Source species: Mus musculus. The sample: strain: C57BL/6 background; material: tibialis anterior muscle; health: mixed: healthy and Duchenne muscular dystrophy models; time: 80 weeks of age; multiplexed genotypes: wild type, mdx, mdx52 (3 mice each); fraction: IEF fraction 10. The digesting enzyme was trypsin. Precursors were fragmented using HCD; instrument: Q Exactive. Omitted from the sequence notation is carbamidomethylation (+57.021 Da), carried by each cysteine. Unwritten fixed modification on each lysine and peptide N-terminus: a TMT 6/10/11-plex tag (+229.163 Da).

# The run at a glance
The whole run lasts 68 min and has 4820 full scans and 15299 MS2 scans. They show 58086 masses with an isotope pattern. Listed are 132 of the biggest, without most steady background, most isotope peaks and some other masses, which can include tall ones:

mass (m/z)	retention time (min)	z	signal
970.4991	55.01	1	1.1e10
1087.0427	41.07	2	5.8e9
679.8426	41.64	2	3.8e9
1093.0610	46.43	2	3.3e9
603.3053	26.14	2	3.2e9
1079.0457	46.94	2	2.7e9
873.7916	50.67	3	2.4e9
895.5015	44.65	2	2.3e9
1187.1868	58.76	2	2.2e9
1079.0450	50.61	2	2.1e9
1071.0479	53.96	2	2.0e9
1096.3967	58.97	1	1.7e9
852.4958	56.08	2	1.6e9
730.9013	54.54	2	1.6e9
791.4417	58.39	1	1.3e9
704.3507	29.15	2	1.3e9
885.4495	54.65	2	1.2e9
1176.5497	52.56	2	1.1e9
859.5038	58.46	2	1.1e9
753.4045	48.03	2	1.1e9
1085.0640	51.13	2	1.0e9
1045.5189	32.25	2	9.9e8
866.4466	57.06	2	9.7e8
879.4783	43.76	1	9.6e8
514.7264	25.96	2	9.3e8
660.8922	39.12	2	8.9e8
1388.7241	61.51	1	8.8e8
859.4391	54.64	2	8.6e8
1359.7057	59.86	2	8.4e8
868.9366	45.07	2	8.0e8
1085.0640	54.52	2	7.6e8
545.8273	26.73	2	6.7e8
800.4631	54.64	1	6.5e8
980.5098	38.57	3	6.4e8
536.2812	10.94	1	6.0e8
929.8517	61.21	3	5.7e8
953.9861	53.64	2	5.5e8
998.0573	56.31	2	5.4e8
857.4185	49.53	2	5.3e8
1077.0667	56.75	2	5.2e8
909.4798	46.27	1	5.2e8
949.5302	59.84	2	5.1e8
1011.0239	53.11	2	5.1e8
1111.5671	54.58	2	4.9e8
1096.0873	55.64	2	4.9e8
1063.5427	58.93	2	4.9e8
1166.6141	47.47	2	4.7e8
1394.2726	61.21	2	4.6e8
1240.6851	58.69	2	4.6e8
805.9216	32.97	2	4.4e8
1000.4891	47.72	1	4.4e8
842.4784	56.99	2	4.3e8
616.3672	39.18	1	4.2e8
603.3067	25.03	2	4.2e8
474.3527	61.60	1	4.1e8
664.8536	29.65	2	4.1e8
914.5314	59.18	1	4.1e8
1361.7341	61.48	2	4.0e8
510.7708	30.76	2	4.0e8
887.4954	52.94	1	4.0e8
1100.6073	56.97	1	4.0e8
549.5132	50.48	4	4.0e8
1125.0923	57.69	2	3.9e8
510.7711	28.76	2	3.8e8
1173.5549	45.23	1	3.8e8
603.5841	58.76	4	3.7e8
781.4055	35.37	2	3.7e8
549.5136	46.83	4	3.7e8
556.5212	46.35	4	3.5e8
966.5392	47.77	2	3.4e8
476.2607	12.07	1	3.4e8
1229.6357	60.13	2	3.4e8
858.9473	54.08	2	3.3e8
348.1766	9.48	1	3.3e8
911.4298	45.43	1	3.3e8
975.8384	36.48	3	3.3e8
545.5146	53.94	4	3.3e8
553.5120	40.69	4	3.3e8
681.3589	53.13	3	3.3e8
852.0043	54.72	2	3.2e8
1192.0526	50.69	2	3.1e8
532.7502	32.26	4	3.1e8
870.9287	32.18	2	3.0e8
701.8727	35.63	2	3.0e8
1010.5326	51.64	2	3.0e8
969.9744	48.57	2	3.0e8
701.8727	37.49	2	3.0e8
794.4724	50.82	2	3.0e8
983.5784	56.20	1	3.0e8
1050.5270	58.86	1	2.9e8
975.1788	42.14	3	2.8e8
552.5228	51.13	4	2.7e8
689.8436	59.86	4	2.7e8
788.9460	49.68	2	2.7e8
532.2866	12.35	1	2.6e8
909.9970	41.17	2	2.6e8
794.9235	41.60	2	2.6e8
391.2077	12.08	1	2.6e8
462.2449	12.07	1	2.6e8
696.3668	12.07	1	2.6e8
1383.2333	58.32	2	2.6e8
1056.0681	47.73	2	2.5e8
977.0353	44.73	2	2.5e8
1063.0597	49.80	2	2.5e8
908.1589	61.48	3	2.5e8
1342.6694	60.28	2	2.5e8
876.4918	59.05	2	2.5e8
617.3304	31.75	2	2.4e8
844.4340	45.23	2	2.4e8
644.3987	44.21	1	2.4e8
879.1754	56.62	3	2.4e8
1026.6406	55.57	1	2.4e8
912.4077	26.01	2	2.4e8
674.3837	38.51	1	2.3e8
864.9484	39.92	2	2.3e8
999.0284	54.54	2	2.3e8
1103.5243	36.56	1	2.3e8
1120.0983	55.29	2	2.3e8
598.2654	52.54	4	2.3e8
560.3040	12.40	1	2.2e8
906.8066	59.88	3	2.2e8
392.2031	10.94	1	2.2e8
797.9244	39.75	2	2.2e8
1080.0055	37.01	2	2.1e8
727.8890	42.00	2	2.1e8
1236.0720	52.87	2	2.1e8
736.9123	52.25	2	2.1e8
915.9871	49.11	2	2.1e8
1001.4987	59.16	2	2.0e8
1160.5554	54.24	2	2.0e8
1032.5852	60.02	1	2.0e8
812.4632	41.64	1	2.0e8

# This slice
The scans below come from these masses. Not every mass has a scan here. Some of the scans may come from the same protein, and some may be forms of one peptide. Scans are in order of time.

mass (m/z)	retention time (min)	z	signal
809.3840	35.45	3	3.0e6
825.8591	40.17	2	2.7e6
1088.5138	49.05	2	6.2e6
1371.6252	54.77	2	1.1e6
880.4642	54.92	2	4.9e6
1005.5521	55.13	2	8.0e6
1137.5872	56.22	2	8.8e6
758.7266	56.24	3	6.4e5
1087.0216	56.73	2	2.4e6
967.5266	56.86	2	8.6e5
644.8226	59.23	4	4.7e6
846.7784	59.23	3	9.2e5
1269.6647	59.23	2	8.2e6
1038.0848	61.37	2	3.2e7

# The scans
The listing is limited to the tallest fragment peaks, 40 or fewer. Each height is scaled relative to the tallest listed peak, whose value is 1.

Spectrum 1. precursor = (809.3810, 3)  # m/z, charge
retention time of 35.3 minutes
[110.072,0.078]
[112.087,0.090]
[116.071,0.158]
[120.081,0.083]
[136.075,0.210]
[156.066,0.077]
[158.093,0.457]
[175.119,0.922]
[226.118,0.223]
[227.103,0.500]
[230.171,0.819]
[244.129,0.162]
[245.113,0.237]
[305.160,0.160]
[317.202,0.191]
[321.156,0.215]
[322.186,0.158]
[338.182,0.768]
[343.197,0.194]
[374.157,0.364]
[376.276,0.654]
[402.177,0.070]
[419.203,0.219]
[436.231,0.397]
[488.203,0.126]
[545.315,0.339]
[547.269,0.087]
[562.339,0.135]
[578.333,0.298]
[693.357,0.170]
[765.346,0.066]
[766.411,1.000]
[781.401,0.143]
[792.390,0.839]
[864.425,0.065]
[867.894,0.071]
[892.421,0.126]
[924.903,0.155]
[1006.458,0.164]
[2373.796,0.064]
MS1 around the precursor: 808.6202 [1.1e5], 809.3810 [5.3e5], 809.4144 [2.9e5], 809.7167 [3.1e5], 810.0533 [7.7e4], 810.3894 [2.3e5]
Explained peaks: {"376.276": "y1 +K", "578.333": "y3 +SD", "693.357": "y4 +D", "547.269": "y7^2 +RED", "317.202": "b1 +S", "545.315": "b3 +LD", "892.421": "b5 +W(+31.99)E", "1006.458": "b6 +N", "924.903": "b13^2", "338.182": "y4-H2O^2", "864.425": "a5", "112.087": "imm R-NH3", "230.171": "tag ion"}
Rank 1: SLDW(+31.99)ENPTEREDDSDK
Chance of being right: 0.90
From: Glycogen debranching enzyme (Agl, F8VPN4)

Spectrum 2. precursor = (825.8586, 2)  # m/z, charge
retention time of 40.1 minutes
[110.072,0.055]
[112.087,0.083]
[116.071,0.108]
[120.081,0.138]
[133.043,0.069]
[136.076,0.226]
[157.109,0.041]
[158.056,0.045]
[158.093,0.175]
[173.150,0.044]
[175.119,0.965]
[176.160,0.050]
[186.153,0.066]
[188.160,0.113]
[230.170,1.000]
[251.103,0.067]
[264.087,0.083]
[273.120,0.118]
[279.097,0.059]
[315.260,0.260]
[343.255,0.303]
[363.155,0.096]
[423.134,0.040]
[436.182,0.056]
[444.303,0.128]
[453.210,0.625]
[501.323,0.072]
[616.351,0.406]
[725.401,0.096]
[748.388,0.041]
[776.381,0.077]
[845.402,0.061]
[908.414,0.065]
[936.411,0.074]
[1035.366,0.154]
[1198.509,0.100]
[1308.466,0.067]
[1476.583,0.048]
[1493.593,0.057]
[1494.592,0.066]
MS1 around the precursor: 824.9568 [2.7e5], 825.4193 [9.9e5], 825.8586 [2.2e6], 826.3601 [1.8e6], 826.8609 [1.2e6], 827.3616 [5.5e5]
Explained peaks: {"175.119": "y1 +R", "453.210": "y3 +YD", "1035.366": "y7", "1308.466": "y10 +TGD", "343.255": "b1 +L", "444.303": "b2 +T", "501.323": "b3 +G", "616.351": "b4 +D", "776.381": "b5 +C", "936.411": "b6 +C", "1198.509": "b8 +FD", "157.109": "y1-H2O", "158.093": "y1-NH3", "273.120": "y2-NH3", "436.182": "y3-NH3", "315.260": "a1", "748.388": "a5", "908.414": "a6", "251.103": "DY-CO internal", "279.097": "DY internal", "423.134": "CFD internal", "112.087": "imm R-NH3", "120.081": "imm F", "133.043": "imm C(cam)", "136.076": "imm Y", "230.170": "tag ion"}
Rank 1: LTGDCCFDYDR
Chance of being right: 0.99
From: Somatomedin-B and thrombospondin type-1 domain-containing protein (Sbspon, Q3UPR9)

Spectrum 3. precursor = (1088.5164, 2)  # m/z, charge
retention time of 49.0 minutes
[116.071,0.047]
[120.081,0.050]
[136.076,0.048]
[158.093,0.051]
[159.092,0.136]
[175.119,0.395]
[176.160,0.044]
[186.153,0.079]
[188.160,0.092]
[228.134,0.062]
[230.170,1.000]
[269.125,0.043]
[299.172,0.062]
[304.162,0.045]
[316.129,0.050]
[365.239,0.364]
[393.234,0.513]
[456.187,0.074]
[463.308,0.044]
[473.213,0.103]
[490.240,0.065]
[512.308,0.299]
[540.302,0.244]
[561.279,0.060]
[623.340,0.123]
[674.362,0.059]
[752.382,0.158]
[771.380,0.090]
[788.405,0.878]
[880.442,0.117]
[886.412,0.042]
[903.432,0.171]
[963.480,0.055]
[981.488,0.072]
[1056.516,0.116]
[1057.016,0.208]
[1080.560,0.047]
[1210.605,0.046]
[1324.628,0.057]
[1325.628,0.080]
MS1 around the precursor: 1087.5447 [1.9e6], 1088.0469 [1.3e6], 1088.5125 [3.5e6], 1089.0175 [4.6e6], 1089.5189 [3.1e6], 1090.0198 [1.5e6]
Explained peaks: {"175.119": "y1 +R", "304.162": "y2 +E", "490.240": "y3 +W", "561.279": "y4 +A", "674.362": "y5 +L", "788.405": "y6 +N", "903.432": "y7 +D", "393.234": "b1 +Y", "540.302": "b2 +F", "158.093": "y1-NH3", "473.213": "y3-NH3", "771.380": "y6-NH3", "886.412": "y7-NH3", "623.340": "b3-CH4SO", "752.382": "b4-CH4SO", "880.442": "b5-CH4SO", "981.488": "b6-CH4SO", "1080.560": "b7-CH4SO", "1324.628": "b9-CH4SO", "365.239": "a1", "512.308": "a2", "1056.516": "p-CH4SO^2", "228.134": "NL internal", "299.172": "NLA internal", "316.129": "WE internal", "120.081": "imm F", "136.076": "imm Y", "159.092": "imm W", "230.170": "tag ion", "1057.016": "p-CH4SO^2 isotope", "1325.628": "b9-CH4SO isotope"}
Rank 1: YFM(+15.99)EQTVEDNLAWER
Chance of being right: 0.99
From: Myomesin 2 (Myom2, Q14BI5)

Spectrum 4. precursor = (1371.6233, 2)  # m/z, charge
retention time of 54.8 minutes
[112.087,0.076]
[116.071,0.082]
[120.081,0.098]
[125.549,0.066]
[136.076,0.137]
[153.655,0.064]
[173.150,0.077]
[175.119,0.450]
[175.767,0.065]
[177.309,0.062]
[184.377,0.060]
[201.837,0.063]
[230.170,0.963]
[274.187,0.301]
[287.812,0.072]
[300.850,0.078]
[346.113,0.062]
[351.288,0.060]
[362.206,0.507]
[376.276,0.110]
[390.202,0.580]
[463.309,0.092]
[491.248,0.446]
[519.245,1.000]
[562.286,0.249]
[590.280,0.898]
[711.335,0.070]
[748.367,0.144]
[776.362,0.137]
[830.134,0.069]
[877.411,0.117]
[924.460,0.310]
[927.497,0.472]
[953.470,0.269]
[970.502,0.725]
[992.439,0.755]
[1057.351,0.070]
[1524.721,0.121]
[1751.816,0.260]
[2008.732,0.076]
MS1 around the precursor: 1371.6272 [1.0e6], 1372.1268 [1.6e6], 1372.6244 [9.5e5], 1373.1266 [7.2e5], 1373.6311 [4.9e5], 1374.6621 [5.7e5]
Explained peaks: {"175.119": "y1 +R", "274.187": "y2 +V", "924.460": "y7", "1524.721": "y13", "390.202": "b1 +C", "519.245": "b2 +E", "590.280": "b3 +A", "776.362": "b4 +W", "877.411": "b5 +T", "992.439": "b6 +D", "362.206": "a1", "491.248": "a2", "562.286": "a3", "748.367": "a4", "112.087": "imm R-NH3", "120.081": "imm F", "136.076": "imm Y", "230.170": "tag ion"}
Rank 1: CEAWTDPEPGPAYDLTFCEVR
Chance of being right: 0.99
From: Myomesin 2 (Myom2, Q14BI5)

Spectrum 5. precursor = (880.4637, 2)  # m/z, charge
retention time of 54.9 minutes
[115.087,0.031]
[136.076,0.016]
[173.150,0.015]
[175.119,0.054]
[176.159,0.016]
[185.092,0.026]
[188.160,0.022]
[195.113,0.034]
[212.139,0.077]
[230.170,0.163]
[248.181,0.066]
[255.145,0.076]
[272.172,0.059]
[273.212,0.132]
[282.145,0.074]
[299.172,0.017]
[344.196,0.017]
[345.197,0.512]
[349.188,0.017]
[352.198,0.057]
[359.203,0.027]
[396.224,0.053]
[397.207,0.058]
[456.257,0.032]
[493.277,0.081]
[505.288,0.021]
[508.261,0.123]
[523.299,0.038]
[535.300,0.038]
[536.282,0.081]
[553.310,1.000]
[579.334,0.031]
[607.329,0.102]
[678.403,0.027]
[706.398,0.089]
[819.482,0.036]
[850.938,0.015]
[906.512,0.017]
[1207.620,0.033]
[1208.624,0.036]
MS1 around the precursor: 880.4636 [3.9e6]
Explained peaks: {"175.119": "y1 +R", "272.172": "y2 +P", "359.203": "y3 +S", "456.257": "y4 +P", "553.310": "y5 +P", "345.197": "b1 +N(+0.98)", "508.261": "b2 +Y", "607.329": "b3 +V", "706.398": "b4 +V", "819.482": "b5 +L", "906.512": "b6 +S", "1207.620": "b8 +WD", "255.145": "y2-NH3", "535.300": "y5-H2O", "536.282": "y5-NH3", "579.334": "a3", "678.403": "a4", "185.092": "PS internal", "195.113": "PP internal", "282.145": "PPS internal", "136.076": "imm Y", "230.170": "tag ion", "1208.624": "b8 isotope"}
Rank 1: N(+0.98)YVVLSWDPPSPR
Chance of being right: 0.99
From: Myomesin 2 (Myom2, Q14BI5)

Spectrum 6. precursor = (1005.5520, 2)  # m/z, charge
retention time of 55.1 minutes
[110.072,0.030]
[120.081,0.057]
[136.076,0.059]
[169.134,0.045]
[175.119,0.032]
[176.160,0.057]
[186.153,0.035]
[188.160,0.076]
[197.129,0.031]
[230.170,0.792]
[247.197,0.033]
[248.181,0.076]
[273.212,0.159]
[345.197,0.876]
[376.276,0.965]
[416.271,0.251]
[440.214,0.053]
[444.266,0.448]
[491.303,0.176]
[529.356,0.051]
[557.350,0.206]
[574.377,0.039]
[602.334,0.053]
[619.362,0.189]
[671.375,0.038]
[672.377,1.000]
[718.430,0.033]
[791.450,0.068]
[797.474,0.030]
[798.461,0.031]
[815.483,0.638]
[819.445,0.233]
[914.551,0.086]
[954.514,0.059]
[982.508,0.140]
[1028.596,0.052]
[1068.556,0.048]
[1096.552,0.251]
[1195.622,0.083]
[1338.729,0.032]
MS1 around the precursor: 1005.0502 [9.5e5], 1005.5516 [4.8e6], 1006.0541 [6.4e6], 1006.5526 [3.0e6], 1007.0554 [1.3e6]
Explained peaks: {"376.276": "y1 +K", "491.303": "y2 +D", "619.362": "y3 +Q", "718.430": "y4 +V", "815.483": "y5 +P", "914.551": "y6 +V", "1028.596": "y7 +N", "1338.729": "y9 +FY", "345.197": "b1 +D", "444.266": "b2 +V", "557.350": "b3 +L", "672.377": "b4 +D", "819.445": "b5 +F", "982.508": "b6 +Y", "1096.552": "b7 +N", "1195.622": "b8 +V", "602.334": "y3-NH3", "797.474": "y5-H2O", "798.461": "y5-NH3", "416.271": "a2", "529.356": "a3", "791.450": "a5", "954.514": "a6", "1068.556": "a7", "169.134": "VP-CO internal", "197.129": "VP internal", "440.214": "PVQD internal", "120.081": "imm F", "136.076": "imm Y", "230.170": "tag ion"}
Rank 1: DVLDFYNVPVQDK
Chance of being right: 0.99
From: Large ribosomal subunit protein mL50 (Mrpl50, Q8VDT9)

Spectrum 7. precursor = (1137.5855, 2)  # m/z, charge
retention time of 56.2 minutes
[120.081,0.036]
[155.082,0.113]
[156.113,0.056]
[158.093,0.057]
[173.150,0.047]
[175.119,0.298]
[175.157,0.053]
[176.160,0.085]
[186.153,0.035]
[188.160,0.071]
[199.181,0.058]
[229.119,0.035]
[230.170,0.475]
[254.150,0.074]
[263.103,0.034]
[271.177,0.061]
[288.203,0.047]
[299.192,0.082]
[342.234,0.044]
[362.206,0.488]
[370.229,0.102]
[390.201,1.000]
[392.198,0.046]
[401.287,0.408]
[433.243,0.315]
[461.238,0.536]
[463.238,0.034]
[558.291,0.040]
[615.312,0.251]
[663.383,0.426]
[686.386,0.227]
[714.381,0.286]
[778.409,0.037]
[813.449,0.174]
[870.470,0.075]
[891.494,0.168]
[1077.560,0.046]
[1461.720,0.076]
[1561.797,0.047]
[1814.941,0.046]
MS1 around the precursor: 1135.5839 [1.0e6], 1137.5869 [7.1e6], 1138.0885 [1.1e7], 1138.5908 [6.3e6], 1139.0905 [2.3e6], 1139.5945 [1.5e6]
Explained peaks: {"175.119": "y1 +R", "288.203": "y2 +I", "401.287": "y3 +I", "663.383": "y5 +FD", "778.409": "y6 +D", "891.494": "y7 +I", "1077.560": "y9 +AD", "1461.720": "y13", "390.201": "b1 +C", "461.238": "b2 +A", "558.291": "b3 +P", "615.312": "b4 +G", "714.381": "b5 +V", "813.449": "b6 +V", "870.470": "b7 +G", "158.093": "y1-NH3", "271.177": "y2-NH3", "362.206": "a1", "433.243": "a2", "686.386": "a5", "155.082": "PG internal", "229.119": "DI internal", "254.150": "PGV internal", "263.103": "DF internal", "120.081": "imm F", "230.170": "tag ion"}
Rank 1: CAPGVVGPTEADIDFDIIR
Chance of being right: 0.99
From: Filamin-A (Flna, Q8BTM8)

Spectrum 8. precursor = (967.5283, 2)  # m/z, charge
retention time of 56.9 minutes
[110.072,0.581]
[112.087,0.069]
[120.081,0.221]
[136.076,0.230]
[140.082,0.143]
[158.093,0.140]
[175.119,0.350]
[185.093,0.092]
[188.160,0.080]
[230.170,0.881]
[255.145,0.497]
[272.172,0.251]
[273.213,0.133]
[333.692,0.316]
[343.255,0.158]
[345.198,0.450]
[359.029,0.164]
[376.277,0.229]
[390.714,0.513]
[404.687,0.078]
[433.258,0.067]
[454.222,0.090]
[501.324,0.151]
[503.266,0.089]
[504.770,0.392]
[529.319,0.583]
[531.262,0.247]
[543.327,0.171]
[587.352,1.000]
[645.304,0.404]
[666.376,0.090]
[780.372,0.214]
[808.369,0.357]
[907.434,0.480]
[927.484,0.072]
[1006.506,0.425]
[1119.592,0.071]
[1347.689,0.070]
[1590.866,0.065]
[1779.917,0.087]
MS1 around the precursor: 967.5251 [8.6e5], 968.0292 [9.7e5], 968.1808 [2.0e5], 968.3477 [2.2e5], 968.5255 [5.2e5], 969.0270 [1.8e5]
Explained peaks: {"175.119": "y1 +R", "272.172": "y2 +P", "587.352": "y5 +TTL", "345.198": "b1 +D", "531.262": "b3 +GE", "645.304": "b4 +N", "808.369": "b5 +Y", "907.434": "b6 +V", "1006.506": "b7 +V", "1119.592": "b8 +L", "1347.689": "b10 +LD", "158.093": "y1-NH3", "255.145": "y2-NH3", "503.266": "a3", "780.372": "a5", "112.087": "imm R-NH3", "136.076": "imm Y", "230.170": "tag ion"}
Rank 1: DGENYVVLLDTTLPR
Chance of being right: 0.99
From: BOS complex subunit NOMO1 (Nomo1, Q6GQT9)

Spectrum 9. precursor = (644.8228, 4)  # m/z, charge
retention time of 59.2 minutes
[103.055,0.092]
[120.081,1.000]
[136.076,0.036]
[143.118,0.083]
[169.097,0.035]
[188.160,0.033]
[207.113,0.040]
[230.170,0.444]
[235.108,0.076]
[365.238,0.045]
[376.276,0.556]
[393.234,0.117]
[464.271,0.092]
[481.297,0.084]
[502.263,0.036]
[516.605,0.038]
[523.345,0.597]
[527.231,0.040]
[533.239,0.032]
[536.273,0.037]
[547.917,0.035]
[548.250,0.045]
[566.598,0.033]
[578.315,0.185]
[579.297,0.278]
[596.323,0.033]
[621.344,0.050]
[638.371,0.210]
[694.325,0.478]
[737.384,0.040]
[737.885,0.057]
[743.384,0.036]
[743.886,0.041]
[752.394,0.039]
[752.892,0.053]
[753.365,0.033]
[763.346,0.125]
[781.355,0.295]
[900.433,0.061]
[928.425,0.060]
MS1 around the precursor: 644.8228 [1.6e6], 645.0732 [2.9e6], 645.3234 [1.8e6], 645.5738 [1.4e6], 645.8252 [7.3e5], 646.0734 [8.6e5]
Explained peaks: {"376.276": "y1 +K", "523.345": "y2 +F", "393.234": "b1 +Y", "464.271": "b2 +A", "579.297": "b3 +D", "694.325": "b4 +D", "781.355": "b5 +S", "928.425": "b6 +F", "763.346": "b5-H2O", "365.238": "a1", "753.365": "a5", "900.433": "a6", "169.097": "PA internal", "207.113": "SF-CO internal", "235.108": "SF internal", "502.263": "PAFVS internal", "120.081": "imm F", "136.076": "imm Y", "230.170": "tag ion"}
Rank 1: YADDSFTPAFVSTVGIDFK + a calcium ion in place of two protons (+37.947 Da) (site open)
Chance of being right: 0.40
Lower-ranked matches: something else, probability 0.60
From: Ras-related protein Rab-3D (Rab3d, P35276) (or a close relative), if the peptide is right

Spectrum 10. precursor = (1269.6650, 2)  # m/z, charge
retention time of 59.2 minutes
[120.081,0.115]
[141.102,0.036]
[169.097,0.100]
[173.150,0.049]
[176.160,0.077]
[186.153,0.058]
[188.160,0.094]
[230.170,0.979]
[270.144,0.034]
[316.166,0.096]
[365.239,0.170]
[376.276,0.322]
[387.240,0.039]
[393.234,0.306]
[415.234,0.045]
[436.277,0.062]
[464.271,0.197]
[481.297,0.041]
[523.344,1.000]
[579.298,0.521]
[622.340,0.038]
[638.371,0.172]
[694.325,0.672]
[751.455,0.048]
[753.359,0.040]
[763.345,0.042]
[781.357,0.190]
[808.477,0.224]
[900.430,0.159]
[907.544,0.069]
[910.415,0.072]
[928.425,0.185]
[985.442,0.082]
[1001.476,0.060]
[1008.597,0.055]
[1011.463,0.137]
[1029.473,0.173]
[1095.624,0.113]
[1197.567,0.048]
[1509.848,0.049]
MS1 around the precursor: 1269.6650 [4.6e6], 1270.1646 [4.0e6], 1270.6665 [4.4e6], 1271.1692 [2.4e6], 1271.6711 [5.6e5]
Explained peaks: {"376.276": "y1 +K", "523.344": "y2 +F", "638.371": "y3 +D", "751.455": "y4 +I", "808.477": "y5 +G", "907.544": "y6 +V", "1008.597": "y7 +T", "1095.624": "y8 +S", "1509.848": "y12", "393.234": "b1 +Y", "464.271": "b2 +A", "579.298": "b3 +D", "694.325": "b4 +D", "781.357": "b5 +S", "928.425": "b6 +F", "1029.473": "b7 +T", "1197.567": "b9 +PA", "763.345": "b5-H2O", "910.415": "b6-H2O", "1011.463": "b7-H2O", "365.239": "a1", "436.277": "a2", "753.359": "a5", "900.430": "a6", "1001.476": "a7", "141.102": "PA-CO internal", "169.097": "PA internal", "270.144": "TPA internal", "316.166": "PAF internal", "415.234": "PAFV internal", "120.081": "imm F", "230.170": "tag ion"}
Rank 1: YADDSFTPAFVSTVGIDFK
Chance of being right: 0.99
From: Ras-related protein Rab-3D (Rab3d, P35276) (or a close relative)

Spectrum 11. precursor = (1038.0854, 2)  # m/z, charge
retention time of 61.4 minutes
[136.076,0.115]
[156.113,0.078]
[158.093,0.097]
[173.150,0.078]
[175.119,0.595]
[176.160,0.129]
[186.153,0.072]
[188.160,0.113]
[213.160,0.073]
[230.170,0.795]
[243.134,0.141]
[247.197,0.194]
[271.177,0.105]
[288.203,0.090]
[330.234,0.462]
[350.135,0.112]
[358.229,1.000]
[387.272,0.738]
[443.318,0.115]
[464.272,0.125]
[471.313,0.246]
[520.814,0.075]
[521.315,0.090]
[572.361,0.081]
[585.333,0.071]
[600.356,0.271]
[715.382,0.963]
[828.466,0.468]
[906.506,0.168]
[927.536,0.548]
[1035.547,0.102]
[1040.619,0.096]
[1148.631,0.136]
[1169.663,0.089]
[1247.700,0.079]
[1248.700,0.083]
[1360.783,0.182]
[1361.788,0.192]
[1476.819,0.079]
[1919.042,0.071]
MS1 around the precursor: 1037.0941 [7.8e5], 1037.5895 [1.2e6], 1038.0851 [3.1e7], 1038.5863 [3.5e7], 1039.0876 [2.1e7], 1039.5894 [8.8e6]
Explained peaks: {"175.119": "y1 +R", "288.203": "y2 +L", "387.272": "y3 +V", "906.506": "y8", "1035.547": "y9 +E", "1148.631": "y10 +I", "1247.700": "y11 +V", "1360.783": "y12 +L", "358.229": "b1 +Q", "471.313": "b2 +L", "600.356": "b3 +E", "715.382": "b4 +D", "828.466": "b5 +L", "927.536": "b6 +V", "1040.619": "b7 +I", "1169.663": "b8 +E", "158.093": "y1-NH3", "271.177": "y2-NH3", "330.234": "a1", "443.318": "a2", "572.361": "a3", "213.160": "LV internal", "243.134": "LE internal", "350.135": "YAD internal", "136.076": "imm Y", "230.170": "tag ion", "1248.700": "y11 isotope", "1361.788": "y12 isotope"}
Rank 1: QLEDLVIEAVYADVLR
Chance of being right: 0.99
From: COP9 signalosome complex subunit 7a (Cops7a, Q9CZ04)

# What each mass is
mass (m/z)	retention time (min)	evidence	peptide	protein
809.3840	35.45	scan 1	SLDW(+31.99)ENPTEREDDSDK	Agl
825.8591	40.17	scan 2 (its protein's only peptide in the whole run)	LTGDCCFDYDR	Sbspon (rests on one peptide)
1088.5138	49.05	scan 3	YFM(+15.99)EQTVEDNLAWER	Myom2
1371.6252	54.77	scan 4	CEAWTDPEPGPAYDLTFCEVR	Myom2
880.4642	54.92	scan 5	N(+0.98)YVVLSWDPPSPR	Myom2
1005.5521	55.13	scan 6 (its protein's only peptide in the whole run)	DVLDFYNVPVQDK	Mrpl50 (rests on one peptide)
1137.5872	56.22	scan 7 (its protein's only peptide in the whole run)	CAPGVVGPTEADIDFDIIR	Flna (rests on one peptide)
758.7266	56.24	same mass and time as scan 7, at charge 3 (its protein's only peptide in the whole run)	CAPGVVGPTEADIDFDIIR	Flna (rests on one peptide)
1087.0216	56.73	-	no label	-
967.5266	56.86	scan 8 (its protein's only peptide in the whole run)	DGENYVVLLDTTLPR	Nomo1 (rests on one peptide)
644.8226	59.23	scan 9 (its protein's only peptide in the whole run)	YADDSFTPAFVSTVGIDFK and a calcium ion in place of two protons (+37.947 Da), position not fixed by the fragments (only a guess)	Rab3d (or a close relative), if the peptide is right (rests on one peptide)
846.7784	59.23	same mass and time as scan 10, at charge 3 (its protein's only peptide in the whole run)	YADDSFTPAFVSTVGIDFK	Rab3d (or a close relative) (rests on one peptide)
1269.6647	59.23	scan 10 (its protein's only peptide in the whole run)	YADDSFTPAFVSTVGIDFK	Rab3d (or a close relative) (rests on one peptide)
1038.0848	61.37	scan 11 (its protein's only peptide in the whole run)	QLEDLVIEAVYADVLR	Cops7a (rests on one peptide)

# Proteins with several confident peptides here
- Scans 3, 4 and 5: 3 peptides of Myomesin 2 (Myom2, Q14BI5). These scans cover residues 129-143, 525-537 and 805-825 of its 1463 residues.